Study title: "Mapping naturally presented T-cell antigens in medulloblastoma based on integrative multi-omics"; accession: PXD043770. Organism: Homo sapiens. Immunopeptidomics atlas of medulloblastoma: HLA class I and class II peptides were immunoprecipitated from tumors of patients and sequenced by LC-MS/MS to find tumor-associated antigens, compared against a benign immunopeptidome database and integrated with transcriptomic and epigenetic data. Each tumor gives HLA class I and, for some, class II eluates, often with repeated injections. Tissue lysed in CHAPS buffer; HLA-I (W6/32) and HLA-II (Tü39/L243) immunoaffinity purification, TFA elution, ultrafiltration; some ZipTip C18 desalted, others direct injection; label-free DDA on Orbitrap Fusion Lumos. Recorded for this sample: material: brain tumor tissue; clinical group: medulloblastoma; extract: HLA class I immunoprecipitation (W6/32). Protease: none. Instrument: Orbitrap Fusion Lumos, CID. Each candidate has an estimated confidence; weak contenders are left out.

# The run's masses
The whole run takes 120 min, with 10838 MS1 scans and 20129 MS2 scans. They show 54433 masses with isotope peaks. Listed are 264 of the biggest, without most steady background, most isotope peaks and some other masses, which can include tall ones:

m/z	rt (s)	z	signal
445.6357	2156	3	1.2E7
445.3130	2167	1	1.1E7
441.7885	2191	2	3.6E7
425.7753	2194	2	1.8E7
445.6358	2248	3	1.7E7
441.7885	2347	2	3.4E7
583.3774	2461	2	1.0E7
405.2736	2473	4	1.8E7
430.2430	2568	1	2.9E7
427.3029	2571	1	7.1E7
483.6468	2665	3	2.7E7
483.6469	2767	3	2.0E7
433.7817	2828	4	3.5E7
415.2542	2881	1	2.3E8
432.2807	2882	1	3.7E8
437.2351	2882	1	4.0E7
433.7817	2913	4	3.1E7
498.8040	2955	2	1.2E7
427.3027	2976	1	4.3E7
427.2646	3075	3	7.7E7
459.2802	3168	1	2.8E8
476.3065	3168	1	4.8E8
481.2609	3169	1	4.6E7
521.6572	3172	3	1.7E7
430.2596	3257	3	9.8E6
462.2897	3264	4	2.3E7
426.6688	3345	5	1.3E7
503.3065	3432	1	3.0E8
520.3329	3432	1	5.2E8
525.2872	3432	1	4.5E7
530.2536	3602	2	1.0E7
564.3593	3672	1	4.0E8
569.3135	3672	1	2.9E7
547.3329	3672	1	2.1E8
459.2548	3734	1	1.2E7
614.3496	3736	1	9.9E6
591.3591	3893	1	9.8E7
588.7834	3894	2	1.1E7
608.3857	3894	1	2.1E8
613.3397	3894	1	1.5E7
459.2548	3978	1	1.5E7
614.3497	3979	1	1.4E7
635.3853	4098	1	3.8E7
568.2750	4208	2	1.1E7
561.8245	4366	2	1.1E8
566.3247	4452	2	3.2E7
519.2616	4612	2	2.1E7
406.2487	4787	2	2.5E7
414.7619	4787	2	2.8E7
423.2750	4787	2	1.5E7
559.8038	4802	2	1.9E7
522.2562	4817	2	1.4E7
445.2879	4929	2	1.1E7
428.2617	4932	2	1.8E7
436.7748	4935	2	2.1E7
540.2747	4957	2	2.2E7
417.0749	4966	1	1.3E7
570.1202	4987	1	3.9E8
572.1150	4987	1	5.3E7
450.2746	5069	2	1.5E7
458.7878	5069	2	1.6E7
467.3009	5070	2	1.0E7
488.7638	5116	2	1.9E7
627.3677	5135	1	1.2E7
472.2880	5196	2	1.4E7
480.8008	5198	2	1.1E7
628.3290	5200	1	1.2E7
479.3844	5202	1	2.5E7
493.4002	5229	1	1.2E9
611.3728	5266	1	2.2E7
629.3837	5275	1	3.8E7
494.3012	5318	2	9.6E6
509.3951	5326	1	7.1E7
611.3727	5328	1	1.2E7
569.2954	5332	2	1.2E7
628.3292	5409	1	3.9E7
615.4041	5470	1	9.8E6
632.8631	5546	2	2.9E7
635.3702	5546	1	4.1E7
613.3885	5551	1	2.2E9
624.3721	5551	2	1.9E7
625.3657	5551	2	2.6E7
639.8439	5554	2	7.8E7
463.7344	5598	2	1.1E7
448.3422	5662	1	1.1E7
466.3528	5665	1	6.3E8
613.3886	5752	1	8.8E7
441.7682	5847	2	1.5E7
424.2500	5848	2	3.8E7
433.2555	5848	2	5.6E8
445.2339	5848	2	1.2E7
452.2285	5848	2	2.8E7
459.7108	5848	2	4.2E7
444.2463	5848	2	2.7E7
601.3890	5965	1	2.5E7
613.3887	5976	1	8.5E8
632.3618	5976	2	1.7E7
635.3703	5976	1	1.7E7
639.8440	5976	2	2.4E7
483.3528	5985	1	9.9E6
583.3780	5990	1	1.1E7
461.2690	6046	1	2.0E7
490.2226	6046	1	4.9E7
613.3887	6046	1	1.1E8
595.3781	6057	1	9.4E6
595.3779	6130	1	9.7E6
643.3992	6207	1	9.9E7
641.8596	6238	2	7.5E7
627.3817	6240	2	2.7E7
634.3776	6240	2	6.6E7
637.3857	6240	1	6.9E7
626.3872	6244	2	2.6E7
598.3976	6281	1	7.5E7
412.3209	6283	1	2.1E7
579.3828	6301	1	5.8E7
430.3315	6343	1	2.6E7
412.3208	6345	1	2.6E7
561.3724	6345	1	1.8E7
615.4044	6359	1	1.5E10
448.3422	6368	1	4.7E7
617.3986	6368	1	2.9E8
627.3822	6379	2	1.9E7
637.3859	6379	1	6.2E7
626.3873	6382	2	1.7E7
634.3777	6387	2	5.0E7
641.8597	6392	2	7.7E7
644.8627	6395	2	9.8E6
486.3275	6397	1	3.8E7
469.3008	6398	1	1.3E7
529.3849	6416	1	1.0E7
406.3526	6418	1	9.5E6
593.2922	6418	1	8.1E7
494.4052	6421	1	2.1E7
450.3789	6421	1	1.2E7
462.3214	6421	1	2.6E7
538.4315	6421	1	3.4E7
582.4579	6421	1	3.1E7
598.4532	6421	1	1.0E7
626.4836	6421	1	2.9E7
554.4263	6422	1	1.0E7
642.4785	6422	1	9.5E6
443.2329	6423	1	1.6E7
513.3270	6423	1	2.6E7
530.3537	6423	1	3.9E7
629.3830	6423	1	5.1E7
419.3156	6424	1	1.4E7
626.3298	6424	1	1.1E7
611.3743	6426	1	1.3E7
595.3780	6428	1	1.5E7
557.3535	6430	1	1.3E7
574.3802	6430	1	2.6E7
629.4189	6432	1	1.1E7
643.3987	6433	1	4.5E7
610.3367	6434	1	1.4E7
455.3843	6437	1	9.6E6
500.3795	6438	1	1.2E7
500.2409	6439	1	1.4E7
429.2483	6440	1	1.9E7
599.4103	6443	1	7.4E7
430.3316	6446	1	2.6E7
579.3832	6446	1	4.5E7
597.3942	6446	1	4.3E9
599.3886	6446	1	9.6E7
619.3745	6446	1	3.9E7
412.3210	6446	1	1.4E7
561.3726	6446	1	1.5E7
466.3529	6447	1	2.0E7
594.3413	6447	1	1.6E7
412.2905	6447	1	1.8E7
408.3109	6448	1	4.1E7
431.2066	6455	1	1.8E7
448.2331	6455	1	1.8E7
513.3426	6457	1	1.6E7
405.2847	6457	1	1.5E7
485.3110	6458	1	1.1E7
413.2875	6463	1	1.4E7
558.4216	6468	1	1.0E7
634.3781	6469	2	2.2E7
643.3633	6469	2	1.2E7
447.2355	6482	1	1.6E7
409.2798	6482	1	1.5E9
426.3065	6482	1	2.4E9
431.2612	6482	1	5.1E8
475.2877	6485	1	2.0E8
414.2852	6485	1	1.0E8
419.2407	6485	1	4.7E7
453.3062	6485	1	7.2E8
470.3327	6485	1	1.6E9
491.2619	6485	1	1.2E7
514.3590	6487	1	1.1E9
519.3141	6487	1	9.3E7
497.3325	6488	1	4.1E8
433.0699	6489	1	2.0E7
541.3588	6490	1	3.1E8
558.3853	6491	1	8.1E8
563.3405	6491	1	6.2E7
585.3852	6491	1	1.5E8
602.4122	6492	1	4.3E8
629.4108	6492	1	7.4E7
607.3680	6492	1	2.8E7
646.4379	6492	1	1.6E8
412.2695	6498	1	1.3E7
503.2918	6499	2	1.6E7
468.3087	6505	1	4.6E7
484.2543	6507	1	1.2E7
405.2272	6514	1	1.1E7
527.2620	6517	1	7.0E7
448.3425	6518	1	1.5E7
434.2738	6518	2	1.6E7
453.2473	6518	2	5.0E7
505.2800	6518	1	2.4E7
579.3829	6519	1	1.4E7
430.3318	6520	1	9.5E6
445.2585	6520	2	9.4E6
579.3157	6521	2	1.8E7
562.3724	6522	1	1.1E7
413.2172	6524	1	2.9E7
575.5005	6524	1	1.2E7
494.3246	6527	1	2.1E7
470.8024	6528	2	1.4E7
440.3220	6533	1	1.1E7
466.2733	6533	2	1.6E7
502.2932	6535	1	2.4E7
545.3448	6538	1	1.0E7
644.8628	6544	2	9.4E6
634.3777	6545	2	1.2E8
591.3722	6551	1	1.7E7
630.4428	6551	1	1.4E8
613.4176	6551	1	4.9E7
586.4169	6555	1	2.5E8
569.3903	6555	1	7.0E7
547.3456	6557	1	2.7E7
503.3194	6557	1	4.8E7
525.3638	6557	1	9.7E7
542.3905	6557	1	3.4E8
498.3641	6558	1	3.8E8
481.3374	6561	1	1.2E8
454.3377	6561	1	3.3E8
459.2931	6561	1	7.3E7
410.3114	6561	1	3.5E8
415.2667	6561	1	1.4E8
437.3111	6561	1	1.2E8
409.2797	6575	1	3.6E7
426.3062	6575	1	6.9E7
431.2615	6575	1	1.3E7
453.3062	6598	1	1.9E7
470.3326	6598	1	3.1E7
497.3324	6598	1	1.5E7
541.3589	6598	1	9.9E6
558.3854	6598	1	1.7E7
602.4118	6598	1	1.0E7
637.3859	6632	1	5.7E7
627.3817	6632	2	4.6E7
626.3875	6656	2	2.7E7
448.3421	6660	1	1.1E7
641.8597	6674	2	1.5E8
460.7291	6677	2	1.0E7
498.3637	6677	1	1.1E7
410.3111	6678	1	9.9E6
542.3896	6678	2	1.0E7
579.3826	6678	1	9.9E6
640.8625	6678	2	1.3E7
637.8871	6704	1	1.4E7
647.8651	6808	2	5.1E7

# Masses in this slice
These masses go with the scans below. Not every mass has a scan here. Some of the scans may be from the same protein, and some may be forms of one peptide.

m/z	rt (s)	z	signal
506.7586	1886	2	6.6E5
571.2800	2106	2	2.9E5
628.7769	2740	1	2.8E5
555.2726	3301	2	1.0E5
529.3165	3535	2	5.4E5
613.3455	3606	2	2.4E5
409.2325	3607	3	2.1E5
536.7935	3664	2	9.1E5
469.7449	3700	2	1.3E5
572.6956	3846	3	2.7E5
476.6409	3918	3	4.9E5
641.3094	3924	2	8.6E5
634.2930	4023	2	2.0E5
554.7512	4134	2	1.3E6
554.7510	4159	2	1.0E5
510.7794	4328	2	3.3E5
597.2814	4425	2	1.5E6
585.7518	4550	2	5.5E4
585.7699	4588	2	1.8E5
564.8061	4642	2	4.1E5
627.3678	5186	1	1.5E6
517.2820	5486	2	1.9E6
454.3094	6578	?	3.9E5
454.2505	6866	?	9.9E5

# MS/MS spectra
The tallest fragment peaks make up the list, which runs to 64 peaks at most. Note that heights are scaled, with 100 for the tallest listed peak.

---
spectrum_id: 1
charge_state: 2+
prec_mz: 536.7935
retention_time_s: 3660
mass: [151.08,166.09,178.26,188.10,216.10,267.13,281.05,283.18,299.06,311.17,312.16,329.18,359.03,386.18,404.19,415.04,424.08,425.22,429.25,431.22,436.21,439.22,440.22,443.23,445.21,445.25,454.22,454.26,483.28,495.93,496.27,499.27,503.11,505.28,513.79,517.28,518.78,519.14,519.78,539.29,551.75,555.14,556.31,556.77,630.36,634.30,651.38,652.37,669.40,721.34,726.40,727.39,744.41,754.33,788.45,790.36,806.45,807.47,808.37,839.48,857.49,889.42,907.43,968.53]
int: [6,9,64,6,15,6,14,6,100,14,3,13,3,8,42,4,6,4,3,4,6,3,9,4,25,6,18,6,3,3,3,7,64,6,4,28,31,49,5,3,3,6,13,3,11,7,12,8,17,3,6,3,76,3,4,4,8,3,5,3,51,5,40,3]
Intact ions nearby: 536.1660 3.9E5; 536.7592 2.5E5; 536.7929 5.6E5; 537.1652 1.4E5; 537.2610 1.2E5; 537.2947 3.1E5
Candidate: NTINLIHTF (0.99)
From: Actin-related protein 2/3 complex subunit 2 (ARPC2, O15144)
Marked peaks: 166.09 = y1; 267.13 = y2; 404.19 = y3; 517.28 = y4; 630.36 = y5; 744.41 = y6; 857.49 = y7; 429.25 = y7 2+; 216.10 = b2; 329.18 = b3; 443.23 = b4; 556.31 = b5; 669.40 = b6; 806.45 = b7; 454.26 = b8 2+; 386.18 = y3-H2O; 499.27 = y4-H2O; 726.40 = y6-H2O; 839.48 = y7-H2O; 311.17 = b3-H2O; 312.16 = b3-NH3; 425.22 = b4-H2O; 539.29 = b5-NH3; 651.38 = b6-H2O; 652.37 = b6-NH3; 788.45 = b7-H2O; 445.25 = b8-H2O 2+; 188.10 = a2

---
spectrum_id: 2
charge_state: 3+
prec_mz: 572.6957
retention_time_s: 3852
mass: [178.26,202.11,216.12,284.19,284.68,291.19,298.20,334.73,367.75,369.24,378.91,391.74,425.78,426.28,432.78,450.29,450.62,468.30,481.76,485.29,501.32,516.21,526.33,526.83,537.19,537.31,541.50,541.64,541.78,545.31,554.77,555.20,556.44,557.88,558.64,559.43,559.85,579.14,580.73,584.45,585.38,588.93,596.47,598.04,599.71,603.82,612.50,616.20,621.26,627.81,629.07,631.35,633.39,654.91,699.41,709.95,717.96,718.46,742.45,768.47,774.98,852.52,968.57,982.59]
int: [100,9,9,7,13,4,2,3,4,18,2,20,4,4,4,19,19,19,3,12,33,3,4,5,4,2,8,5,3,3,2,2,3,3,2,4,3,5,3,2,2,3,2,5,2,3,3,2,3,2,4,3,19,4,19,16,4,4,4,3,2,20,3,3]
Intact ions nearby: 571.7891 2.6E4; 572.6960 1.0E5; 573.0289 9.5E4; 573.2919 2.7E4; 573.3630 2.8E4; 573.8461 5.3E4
Candidate: unknown

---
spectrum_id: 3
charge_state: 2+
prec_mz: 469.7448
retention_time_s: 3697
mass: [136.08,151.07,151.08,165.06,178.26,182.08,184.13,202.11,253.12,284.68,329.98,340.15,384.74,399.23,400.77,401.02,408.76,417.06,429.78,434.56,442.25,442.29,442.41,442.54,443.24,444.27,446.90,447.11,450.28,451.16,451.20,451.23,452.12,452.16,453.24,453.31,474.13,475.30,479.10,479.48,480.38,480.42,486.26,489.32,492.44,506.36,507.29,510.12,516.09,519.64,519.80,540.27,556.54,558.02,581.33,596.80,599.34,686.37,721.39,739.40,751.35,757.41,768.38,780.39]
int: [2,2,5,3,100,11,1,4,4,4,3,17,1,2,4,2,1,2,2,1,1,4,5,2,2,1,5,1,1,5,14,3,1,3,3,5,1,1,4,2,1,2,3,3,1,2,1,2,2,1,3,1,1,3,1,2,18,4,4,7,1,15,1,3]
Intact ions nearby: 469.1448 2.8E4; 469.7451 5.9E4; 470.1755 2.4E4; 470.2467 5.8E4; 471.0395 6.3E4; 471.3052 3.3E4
Candidate: AVIDSLSAY (0.85); alternatively DAVLSLSAY (0.10)
Different peptides fit this precursor.
From: Protein transport protein Sec24A (SEC24A, O95486)
Marked peaks under the best match: 182.08 = y1; 253.12 = y2; 340.15 = y3; 453.24 = y4; 540.27 = y5; 768.38 = y7; 399.23 = b4; 486.26 = b5; 599.34 = b6; 686.37 = b7; 757.41 = b8; 581.33 = b6-H2O; 739.40 = b8-H2O; 136.08 = Imm-Y

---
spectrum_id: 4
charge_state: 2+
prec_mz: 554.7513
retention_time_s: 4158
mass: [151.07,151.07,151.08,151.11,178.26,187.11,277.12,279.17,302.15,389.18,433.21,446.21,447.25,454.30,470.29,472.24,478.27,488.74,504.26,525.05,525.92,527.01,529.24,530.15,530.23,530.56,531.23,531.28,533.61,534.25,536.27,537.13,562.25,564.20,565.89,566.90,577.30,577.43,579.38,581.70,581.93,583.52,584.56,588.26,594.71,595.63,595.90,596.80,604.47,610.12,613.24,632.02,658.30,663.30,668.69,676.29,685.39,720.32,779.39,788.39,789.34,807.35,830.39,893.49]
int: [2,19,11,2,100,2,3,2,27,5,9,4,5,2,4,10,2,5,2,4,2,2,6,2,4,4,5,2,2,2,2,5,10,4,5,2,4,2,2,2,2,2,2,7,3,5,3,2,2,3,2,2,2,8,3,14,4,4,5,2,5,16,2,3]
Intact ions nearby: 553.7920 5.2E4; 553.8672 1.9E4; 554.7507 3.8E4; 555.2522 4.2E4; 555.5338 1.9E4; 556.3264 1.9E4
Candidate: SVVM(ox)EGGEER (0.90)
From: Methylcytosine dioxygenase TET3 (TET3, O43151)
Marked peaks: 187.11 = b2; 433.21 = b4; 562.25 = b5; 676.29 = b7; 529.24 = y5-H2O; 530.23 = y5-NH3; 658.30 = b7-H2O

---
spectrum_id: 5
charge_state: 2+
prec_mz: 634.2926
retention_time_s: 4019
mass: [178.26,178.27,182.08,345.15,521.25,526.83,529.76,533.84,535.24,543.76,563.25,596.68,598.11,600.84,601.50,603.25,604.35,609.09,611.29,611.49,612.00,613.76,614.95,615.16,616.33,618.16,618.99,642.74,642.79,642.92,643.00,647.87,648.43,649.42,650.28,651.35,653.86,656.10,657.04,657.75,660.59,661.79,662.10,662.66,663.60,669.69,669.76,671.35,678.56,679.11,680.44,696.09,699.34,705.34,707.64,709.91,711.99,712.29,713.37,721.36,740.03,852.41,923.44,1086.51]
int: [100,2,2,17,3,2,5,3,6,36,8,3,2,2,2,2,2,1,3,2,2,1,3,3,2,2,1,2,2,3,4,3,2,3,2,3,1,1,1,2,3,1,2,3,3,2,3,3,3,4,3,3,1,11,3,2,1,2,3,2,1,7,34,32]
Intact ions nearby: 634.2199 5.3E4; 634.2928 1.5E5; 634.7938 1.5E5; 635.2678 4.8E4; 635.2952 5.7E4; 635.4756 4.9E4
Candidate: YHYLQFAYY (0.99)
From: Cartilage-associated protein (CRTAP, O75718) (or a close relative)
Marked peaks: 182.08 = y1; 345.15 = y2; 563.25 = y4; 705.34 = b5; 852.41 = b6; 923.44 = b7; 1086.51 = b8; 543.76 = b8 2+; 535.24 = b8-NH3 2+

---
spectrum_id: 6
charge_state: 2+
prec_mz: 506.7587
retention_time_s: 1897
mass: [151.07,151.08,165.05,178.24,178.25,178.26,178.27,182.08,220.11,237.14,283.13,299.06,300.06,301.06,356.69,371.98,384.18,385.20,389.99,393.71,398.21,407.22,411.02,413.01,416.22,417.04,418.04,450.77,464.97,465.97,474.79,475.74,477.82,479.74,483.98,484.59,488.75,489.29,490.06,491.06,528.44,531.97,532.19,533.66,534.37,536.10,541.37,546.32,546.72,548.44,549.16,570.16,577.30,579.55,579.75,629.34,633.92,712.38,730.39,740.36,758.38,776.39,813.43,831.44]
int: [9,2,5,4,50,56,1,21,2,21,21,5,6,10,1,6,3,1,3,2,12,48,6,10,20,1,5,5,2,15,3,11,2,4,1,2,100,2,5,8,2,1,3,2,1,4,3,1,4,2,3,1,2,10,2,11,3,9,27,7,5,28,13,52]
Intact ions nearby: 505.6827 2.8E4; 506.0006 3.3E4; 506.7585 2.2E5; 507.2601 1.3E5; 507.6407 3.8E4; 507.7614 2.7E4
Candidate: VHPPPTTTY (0.99)
From: GPI-anchor transamidase component PIGT (PIGT, Q969N2)
Marked peaks: 182.08 = y1; 283.13 = y2; 384.18 = y3; 776.39 = y7; 237.14 = b2; 629.34 = b6; 730.39 = b7; 831.44 = b8; 416.22 = b8 2+; 758.38 = y7-H2O; 712.38 = b7-H2O; 356.69 = b7-H2O 2+; 813.43 = b8-H2O; 407.22 = b8-H2O 2+

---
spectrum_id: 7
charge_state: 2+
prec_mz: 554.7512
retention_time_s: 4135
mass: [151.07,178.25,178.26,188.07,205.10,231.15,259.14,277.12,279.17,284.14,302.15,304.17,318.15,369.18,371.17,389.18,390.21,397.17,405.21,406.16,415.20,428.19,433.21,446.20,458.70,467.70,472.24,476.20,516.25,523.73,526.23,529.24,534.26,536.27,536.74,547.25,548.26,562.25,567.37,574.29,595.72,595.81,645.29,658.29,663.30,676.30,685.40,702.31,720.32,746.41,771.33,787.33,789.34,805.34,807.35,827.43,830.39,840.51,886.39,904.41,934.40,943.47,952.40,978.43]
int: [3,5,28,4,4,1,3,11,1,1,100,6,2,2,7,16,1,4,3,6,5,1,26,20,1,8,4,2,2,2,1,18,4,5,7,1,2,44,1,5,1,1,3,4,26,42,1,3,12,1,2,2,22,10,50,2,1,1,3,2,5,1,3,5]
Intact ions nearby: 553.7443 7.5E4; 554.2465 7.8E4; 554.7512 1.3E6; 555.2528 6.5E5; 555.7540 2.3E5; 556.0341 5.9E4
Candidate: ADFVENVEW (0.65)
Marked peaks: 205.10 = y1; 547.25 = y4; 433.21 = b4; 562.25 = b5; 676.30 = b6; 904.41 = b8; 529.24 = y4-H2O; 415.20 = b4-H2O; 658.29 = b6-H2O; 886.39 = b8-H2O; 405.21 = a4; 534.26 = a5
Another precursor seems to contribute: EAYPLPGVTY, 2+, precursor 555.28. Ions: 536.27 = y5; 574.29 = b5; 746.41 = y7; 827.43 = b8

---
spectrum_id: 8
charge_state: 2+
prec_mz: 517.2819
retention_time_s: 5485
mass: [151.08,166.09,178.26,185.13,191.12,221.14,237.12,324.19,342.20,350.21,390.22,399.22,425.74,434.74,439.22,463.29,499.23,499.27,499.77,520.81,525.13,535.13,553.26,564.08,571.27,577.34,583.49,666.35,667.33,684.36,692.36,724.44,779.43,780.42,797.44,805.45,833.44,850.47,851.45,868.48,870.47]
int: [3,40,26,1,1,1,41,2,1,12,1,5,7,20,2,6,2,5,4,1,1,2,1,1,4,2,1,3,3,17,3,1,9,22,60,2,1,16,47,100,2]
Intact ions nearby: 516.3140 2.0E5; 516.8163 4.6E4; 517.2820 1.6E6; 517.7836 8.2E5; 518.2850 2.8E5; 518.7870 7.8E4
Candidate: EVLDNLLAF (0.99)
From: V-type proton ATPase subunit G 1 (ATP6V1G1, O75348)
Marked peaks: 166.09 = y1; 237.12 = y2; 350.21 = y3; 463.29 = y4; 577.34 = y5; 692.36 = y6; 805.45 = y7; 342.20 = b3; 571.27 = b5; 684.36 = b6; 797.44 = b7; 868.48 = b8; 324.19 = b3-H2O; 439.22 = b4-H2O; 553.26 = b5-H2O; 666.35 = b6-H2O; 667.33 = b6-NH3; 779.43 = b7-H2O; 780.42 = b7-NH3; 850.47 = b8-H2O; 851.45 = b8-NH3; 185.13 = int LA

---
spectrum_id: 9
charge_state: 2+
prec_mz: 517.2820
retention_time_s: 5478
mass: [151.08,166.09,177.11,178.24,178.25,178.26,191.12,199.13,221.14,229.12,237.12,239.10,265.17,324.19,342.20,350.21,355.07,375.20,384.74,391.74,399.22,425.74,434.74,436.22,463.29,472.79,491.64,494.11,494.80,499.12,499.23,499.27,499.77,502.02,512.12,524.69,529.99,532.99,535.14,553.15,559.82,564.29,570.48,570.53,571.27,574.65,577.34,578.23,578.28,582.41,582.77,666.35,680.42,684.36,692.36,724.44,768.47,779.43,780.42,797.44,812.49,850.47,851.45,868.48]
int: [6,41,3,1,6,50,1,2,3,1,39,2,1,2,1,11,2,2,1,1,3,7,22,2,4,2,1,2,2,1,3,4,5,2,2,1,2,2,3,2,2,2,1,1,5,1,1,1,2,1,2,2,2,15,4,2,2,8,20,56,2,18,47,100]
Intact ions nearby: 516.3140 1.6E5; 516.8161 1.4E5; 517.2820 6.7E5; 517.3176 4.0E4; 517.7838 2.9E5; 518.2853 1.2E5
Same precursor as scan 8 and at about the same time. Recurring here: that scan's b7, b8, y1, y2, y3, y4, y5 and y6.
Candidate: EVLDNLLAF (0.99)
From: V-type proton ATPase subunit G 1 (ATP6V1G1, O75348)
Marked peaks: 166.09 = y1; 237.12 = y2; 350.21 = y3; 463.29 = y4; 577.34 = y5; 692.36 = y6; 229.12 = b2; 342.20 = b3; 571.27 = b5; 684.36 = b6; 797.44 = b7; 868.48 = b8; 324.19 = b3-H2O; 666.35 = b6-H2O; 779.43 = b7-H2O; 780.42 = b7-NH3; 850.47 = b8-H2O; 851.45 = b8-NH3

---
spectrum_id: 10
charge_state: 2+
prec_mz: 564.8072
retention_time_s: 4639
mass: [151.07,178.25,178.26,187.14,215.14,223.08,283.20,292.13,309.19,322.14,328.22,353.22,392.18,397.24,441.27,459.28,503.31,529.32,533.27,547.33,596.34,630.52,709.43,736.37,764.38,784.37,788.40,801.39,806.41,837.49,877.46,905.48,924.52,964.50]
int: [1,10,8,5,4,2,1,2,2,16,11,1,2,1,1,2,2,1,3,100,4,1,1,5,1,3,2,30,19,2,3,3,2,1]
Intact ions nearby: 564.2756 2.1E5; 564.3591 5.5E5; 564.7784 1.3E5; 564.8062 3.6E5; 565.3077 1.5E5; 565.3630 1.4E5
Candidate: TILPGNLQSW (0.99)
From: Zinc finger protein with KRAB and SCAN domains 3 (ZKSCAN3, Q9BRR0) (or a close relative)
Marked peaks: 292.13 = y2; 533.27 = y4; 801.39 = y7; 215.14 = b2; 328.22 = b3; 596.34 = b6; 709.43 = b7; 837.49 = b8; 924.52 = b9; 784.37 = y7-NH3; 187.14 = a2

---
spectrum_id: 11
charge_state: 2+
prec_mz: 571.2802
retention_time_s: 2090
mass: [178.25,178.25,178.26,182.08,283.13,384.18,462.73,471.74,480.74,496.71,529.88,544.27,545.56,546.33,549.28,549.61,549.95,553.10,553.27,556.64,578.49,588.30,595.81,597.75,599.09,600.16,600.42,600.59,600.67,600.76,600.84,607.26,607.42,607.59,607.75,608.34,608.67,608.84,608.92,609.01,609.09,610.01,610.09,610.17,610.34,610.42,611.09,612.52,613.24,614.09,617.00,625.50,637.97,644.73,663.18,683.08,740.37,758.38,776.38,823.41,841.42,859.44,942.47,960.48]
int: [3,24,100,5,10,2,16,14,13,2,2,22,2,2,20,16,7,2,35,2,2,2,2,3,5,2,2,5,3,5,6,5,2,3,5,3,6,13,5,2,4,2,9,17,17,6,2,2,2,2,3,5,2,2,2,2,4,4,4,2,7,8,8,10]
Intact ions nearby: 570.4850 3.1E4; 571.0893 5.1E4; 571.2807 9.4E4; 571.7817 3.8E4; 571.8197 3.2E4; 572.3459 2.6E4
Against scan 6, the neutral mass is about 129.04 Da heavier. Shared peaks include that scan's y1, y2, y3 and y7. Moved by the same mass, divided by the ion's charge: that scan's b6 to 758.38 (b7 here), b7 to 859.44 (b8 here), b8 to 960.48 (b9 here), b8 2+ to 480.74 (b9 2+ here).
Candidate: EVHPPPTTTY (0.90)
From: GPI-anchor transamidase component PIGT (PIGT, Q969N2)
Marked peaks: 182.08 = y1; 283.13 = y2; 384.18 = y3; 776.38 = y7; 758.38 = b7; 859.44 = b8; 960.48 = b9; 480.74 = b9 2+; 740.37 = b7-H2O; 841.42 = b8-H2O; 942.47 = b9-H2O; 471.74 = b9-H2O 2+

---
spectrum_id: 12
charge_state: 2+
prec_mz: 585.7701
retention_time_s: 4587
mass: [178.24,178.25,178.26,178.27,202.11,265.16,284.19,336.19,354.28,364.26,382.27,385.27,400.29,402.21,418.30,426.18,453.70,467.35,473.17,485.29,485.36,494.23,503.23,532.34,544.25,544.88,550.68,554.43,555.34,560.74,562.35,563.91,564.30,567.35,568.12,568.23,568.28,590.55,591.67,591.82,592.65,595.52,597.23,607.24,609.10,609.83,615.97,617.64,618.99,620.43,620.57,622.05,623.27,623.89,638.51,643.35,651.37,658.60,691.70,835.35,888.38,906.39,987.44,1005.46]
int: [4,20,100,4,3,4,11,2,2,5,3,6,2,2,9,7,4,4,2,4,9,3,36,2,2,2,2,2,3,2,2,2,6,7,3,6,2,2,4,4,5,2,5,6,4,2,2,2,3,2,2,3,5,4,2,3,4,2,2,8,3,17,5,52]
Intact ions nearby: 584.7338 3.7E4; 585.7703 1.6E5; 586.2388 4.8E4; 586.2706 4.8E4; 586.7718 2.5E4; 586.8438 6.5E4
Candidate: ESFNEDIAVF (0.90)
From: Homeobox protein Meis1 (MEIS1, O00470)
Marked peaks: 265.16 = y2; 336.19 = y3; 564.30 = y5; 607.24 = b5; 835.35 = b7; 906.39 = b8; 1005.46 = b9; 888.38 = b8-H2O; 987.44 = b9-H2O

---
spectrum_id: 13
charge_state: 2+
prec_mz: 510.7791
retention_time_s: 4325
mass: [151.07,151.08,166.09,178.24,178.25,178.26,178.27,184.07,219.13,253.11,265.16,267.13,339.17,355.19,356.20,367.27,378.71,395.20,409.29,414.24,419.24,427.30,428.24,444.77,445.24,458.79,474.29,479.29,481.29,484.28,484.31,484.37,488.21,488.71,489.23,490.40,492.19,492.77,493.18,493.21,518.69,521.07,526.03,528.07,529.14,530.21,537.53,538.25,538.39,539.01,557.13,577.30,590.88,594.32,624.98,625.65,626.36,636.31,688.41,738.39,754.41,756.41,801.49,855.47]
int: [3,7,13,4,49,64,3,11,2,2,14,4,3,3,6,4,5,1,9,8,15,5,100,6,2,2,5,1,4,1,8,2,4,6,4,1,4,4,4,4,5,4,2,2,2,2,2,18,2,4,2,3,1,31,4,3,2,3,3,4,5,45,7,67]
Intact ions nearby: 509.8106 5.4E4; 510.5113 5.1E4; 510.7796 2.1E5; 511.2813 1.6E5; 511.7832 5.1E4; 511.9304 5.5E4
Candidate: SHAVFTIVF (0.99)
From: Kinesin-like protein KIF1B (KIF1B, O60333) (or a close relative)
Marked peaks: 166.09 = y1; 265.16 = y2; 479.29 = y4; 626.36 = y5; 395.20 = b4; 756.41 = b7; 378.71 = b7 2+; 855.47 = b8; 428.24 = b8 2+; 738.39 = b7-H2O; 419.24 = b8-H2O 2+

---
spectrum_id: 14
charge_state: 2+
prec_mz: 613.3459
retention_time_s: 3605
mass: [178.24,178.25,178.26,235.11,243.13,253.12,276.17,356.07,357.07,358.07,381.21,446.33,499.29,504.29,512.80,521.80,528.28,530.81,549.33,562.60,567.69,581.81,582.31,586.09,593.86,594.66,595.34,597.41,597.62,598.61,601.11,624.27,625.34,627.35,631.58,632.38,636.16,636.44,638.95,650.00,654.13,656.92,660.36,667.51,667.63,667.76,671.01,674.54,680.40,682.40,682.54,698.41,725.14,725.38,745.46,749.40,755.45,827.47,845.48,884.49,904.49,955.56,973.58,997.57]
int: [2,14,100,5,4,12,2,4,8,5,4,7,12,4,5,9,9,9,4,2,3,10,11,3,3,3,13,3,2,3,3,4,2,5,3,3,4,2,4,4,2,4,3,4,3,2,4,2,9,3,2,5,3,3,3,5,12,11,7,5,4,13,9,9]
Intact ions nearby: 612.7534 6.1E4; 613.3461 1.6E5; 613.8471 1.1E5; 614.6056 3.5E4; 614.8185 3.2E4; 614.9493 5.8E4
Candidate: EVLEKVFKSF (0.99)
From: Maturin (MTURN, Q8N3F0)
Marked peaks: 253.12 = y2; 381.21 = y3; 528.28 = y4; 627.35 = y5; 755.45 = y6; 884.49 = y7; 997.57 = y8; 499.29 = y8 2+; 698.41 = b6; 845.48 = b7; 973.58 = b8; 530.81 = b9 2+; 235.11 = y2-H2O; 582.31 = b5-NH3; 680.40 = b6-H2O; 827.47 = b7-H2O; 955.56 = b8-H2O; 521.80 = b9-H2O 2+

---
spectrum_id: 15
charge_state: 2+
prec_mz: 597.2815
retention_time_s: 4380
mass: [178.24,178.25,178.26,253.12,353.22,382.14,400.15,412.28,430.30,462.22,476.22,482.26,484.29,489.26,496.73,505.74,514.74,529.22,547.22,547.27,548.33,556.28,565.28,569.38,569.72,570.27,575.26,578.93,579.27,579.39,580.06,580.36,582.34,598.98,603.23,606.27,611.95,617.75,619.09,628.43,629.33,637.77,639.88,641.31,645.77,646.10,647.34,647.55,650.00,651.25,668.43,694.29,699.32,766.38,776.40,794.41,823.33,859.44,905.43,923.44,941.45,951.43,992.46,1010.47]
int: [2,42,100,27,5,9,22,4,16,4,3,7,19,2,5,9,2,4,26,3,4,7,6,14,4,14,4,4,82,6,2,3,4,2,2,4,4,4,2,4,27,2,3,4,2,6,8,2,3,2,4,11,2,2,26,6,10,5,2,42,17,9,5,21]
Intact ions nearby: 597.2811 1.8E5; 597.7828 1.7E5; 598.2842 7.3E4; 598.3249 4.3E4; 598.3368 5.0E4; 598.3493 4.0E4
Candidate: ELKEFFM(ox)SF (0.99)
From: Ras GTPase-activating protein-binding protein 2 (G3BP2, Q9UN86)
Marked peaks: 253.12 = y2; 400.15 = y3; 547.22 = y4; 694.29 = y5; 823.33 = y6; 951.43 = y7; 476.22 = y7 2+; 647.34 = b5; 794.41 = b6; 941.45 = b7; 514.74 = b8 2+; 382.14 = y3-H2O; 529.22 = y4-H2O; 353.22 = b3-H2O; 482.26 = b4-H2O; 629.33 = b5-H2O; 776.40 = b6-H2O; 923.44 = b7-H2O; 462.22 = b7-H2O 2+; 1010.47 = b8-H2O; 505.74 = b8-H2O 2+

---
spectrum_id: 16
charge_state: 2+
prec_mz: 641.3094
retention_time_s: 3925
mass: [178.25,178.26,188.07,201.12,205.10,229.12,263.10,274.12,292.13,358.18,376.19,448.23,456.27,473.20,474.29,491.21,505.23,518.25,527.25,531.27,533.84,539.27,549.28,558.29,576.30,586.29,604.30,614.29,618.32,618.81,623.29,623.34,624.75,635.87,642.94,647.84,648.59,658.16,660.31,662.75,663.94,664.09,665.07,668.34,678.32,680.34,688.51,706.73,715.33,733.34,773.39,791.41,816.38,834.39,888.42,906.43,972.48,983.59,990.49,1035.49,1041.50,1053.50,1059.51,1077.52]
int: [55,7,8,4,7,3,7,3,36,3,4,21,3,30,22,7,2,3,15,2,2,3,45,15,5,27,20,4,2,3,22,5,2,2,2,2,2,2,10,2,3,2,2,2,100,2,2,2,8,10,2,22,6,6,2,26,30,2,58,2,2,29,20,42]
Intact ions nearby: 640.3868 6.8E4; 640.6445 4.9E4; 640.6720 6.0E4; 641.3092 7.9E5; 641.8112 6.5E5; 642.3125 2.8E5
Candidate: EVFDIETRSW (0.99)
From: Kelch domain-containing protein 8A (KLHDC8A, Q8IYD2)
Marked peaks: 205.10 = y1; 292.13 = y2; 448.23 = y3; 549.28 = y4; 678.32 = y5; 791.41 = y6; 906.43 = y7; 1053.50 = y8; 527.25 = y8 2+; 229.12 = b2; 376.19 = b3; 491.21 = b4; 604.30 = b5; 733.34 = b6; 834.39 = b7; 990.49 = b8; 1077.52 = b9; 539.27 = b9 2+; 274.12 = y2-H2O; 531.27 = y4-H2O; 660.31 = y5-H2O; 773.39 = y6-H2O; 888.42 = y7-H2O; 1035.49 = y8-H2O; 518.25 = y8-H2O 2+; 358.18 = b3-H2O; 473.20 = b4-H2O; 586.29 = b5-H2O; 715.33 = b6-H2O; 816.38 = b7-H2O; 972.48 = b8-H2O; 1059.51 = b9-H2O; 201.12 = a2; 576.30 = a5; 263.10 = int FD; 505.23 = int FDIE

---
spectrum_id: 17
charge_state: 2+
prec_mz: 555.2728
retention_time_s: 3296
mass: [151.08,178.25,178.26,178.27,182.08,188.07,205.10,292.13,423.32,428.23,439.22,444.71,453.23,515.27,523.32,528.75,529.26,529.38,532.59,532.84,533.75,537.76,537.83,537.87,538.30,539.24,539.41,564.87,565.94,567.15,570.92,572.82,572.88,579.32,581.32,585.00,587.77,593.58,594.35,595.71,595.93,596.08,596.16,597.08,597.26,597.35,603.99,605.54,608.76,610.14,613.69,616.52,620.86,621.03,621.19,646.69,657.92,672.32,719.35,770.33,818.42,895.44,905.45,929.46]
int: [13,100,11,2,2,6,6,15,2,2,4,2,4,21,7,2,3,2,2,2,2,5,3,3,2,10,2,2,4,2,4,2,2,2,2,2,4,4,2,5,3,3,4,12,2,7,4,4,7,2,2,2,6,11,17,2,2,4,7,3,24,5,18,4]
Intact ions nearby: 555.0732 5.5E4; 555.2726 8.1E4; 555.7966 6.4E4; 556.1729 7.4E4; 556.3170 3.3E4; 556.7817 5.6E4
Candidate: DVGRYQVSW (0.99)
From: Translocon-associated protein subunit delta (SSR4, P51571)
Marked peaks: 205.10 = y1; 292.13 = y2; 895.44 = y7; 428.23 = b4; 719.35 = b6; 818.42 = b7; 905.45 = b8; 453.23 = b8 2+; 439.22 = y7-H2O 2+

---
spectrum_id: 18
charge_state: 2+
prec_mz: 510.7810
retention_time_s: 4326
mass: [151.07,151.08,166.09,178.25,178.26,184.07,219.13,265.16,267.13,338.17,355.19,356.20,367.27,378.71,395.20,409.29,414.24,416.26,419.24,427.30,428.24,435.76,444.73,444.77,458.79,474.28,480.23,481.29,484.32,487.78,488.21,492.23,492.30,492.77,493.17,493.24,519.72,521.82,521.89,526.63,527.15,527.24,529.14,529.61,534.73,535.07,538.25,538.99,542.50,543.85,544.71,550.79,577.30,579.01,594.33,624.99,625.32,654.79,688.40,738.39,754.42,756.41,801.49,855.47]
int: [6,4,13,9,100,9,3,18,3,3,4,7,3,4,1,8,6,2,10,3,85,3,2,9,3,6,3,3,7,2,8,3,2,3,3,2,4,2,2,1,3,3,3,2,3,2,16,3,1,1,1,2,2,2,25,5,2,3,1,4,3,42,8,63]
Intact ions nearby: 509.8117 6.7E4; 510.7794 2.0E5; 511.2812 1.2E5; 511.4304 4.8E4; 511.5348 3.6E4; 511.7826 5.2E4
The same precursor as scan 13 and at about the same time. Recurring here: that scan's b4, b7, b7 2+, b8, b8 2+, y1 and y2.
Candidate: SHAVFTIVF (0.85)
From: Kinesin-like protein KIF1B (KIF1B, O60333) (or a close relative)
Marked peaks: 166.09 = y1; 265.16 = y2; 395.20 = b4; 756.41 = b7; 378.71 = b7 2+; 855.47 = b8; 428.24 = b8 2+; 625.32 = b6-H2O; 738.39 = b7-H2O; 419.24 = b8-H2O 2+

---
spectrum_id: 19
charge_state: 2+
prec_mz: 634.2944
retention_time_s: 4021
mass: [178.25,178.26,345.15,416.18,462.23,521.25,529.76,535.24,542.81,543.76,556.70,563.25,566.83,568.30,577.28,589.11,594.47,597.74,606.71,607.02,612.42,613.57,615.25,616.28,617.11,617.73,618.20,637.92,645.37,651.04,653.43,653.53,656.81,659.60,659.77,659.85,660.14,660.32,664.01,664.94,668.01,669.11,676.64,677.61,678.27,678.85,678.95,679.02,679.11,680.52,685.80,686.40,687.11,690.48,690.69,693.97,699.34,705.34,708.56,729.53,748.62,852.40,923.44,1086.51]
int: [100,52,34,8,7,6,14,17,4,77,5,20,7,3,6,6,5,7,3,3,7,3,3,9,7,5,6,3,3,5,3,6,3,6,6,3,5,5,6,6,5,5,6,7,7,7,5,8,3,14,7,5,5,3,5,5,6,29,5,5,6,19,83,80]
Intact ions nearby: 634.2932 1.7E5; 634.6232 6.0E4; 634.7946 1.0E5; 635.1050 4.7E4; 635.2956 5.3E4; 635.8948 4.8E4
The same precursor as scan 5 and at about the same time. Recurring here: that scan's b5, b6, b7, b8, b8 2+, y2 and y4.
Candidate: YHYLQFAYY (0.99)
From: Cartilage-associated protein (CRTAP, O75718) (or a close relative)
Marked peaks: 345.15 = y2; 416.18 = y3; 563.25 = y4; 577.28 = b4; 705.34 = b5; 852.40 = b6; 923.44 = b7; 462.23 = b7 2+; 1086.51 = b8; 543.76 = b8 2+; 535.24 = b8-NH3 2+

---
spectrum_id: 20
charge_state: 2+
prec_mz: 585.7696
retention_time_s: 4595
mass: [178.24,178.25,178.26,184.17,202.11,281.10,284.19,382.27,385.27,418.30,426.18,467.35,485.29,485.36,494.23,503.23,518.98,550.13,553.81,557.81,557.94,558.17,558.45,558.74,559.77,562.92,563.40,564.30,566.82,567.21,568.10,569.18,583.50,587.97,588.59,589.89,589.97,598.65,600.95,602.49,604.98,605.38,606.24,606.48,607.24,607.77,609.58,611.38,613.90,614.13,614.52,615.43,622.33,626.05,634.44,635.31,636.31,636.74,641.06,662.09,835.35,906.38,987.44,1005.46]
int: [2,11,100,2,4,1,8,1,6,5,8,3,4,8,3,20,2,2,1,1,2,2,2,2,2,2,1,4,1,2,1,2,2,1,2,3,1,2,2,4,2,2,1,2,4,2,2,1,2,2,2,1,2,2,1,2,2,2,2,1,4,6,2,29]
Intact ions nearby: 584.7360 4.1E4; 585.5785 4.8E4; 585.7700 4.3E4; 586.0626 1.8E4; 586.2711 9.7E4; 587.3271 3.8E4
Same precursor as scan 12 and at about the same time. The peaks in common include scan 12's b5, b7, b8, b9 and y5.
Candidate: ESFNEDIAVF (0.90)
From: Homeobox protein Meis1 (MEIS1, O00470)
Marked peaks: 564.30 = y5; 607.24 = b5; 835.35 = b7; 906.38 = b8; 1005.46 = b9; 987.44 = b9-H2O

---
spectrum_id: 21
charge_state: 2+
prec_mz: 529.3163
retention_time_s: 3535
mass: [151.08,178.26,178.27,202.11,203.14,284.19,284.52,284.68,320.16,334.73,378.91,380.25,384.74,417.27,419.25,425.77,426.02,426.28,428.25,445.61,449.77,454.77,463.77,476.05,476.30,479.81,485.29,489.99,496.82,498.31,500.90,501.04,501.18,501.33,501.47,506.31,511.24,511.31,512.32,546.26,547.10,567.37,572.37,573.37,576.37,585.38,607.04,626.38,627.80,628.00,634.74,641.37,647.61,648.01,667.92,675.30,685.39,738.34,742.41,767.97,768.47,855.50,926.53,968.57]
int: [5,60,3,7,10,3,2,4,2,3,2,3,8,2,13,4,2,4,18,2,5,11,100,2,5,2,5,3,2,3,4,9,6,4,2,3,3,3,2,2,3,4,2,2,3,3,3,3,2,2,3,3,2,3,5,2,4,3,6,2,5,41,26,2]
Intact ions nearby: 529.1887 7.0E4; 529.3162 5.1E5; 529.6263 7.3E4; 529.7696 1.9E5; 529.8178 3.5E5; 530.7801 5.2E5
Candidate: RIIEETLAL (0.85)
From: Actin-related protein 2/3 complex subunit 2 (ARPC2, O15144)
Marked peaks: 203.14 = y2; 417.27 = y4; 512.32 = b4; 641.37 = b5; 742.41 = b6; 855.50 = b7; 428.25 = b7 2+; 926.53 = b8; 463.77 = b8 2+; 419.25 = b7-H2O 2+; 454.77 = b8-H2O 2+

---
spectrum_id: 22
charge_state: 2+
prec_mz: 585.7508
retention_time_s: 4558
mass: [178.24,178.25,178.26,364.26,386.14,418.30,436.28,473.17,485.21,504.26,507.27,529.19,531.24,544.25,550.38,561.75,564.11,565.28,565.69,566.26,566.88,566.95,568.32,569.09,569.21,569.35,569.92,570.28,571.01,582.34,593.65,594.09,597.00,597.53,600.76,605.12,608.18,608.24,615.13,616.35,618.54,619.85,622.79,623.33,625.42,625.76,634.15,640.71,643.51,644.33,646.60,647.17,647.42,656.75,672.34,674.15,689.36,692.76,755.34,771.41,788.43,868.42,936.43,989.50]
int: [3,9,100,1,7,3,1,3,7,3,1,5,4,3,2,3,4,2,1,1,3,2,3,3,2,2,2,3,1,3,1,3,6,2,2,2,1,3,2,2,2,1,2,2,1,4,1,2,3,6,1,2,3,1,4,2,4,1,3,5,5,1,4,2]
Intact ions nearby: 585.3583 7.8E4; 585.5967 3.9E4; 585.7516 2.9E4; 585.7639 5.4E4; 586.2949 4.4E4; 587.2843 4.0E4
Candidate: unidentified

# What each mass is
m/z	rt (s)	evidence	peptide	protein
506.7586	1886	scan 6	VHPPPTTTY	PIGT
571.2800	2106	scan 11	EVHPPPTTTY	PIGT
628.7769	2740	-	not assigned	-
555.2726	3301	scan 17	DVGRYQVSW	SSR4
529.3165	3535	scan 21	RIIEETLAL	ARPC2
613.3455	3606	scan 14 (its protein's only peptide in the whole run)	EVLEKVFKSF	MTURN (rests on one peptide)
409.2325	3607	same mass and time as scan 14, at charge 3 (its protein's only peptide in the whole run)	EVLEKVFKSF	MTURN (rests on one peptide)
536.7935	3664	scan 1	NTINLIHTF	ARPC2
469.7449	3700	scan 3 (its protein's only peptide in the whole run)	AVIDSLSAY	SEC24A (rests on one peptide)
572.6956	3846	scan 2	not assigned	-
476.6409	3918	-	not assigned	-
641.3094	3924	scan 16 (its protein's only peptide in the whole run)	EVFDIETRSW	KLHDC8A (rests on one peptide)
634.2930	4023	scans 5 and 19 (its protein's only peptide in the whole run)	YHYLQFAYY	CRTAP (or a close relative) (rests on one peptide)
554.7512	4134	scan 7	ADFVENVEW (uncertain)	-
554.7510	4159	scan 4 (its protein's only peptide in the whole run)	SVVM(ox)EGGEER	TET3 (rests on one peptide)
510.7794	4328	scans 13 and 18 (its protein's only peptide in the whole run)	SHAVFTIVF	KIF1B (or a close relative) (rests on one peptide)
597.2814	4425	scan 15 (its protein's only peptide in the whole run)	ELKEFFM(ox)SF	G3BP2 (rests on one peptide)
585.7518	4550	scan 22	not assigned	-
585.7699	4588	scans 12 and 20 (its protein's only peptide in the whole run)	ESFNEDIAVF	MEIS1 (rests on one peptide)
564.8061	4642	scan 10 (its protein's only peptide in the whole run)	TILPGNLQSW	ZKSCAN3 (or a close relative) (rests on one peptide)
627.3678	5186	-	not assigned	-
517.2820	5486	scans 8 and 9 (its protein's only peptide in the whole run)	EVLDNLLAF	ATP6V1G1 (rests on one peptide)
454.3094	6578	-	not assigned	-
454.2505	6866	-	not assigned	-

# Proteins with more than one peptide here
- Scans 1 and 21: 2 peptides of Actin-related protein 2/3 complex subunit 2 (ARPC2, O15144). These scans cover residues 9-17 and 239-247 of its 300 residues.
- Scans 6 and 11: 2 peptides of GPI-anchor transamidase component PIGT (PIGT, Q969N2). These scans cover residues 295-304 of its 578 residues.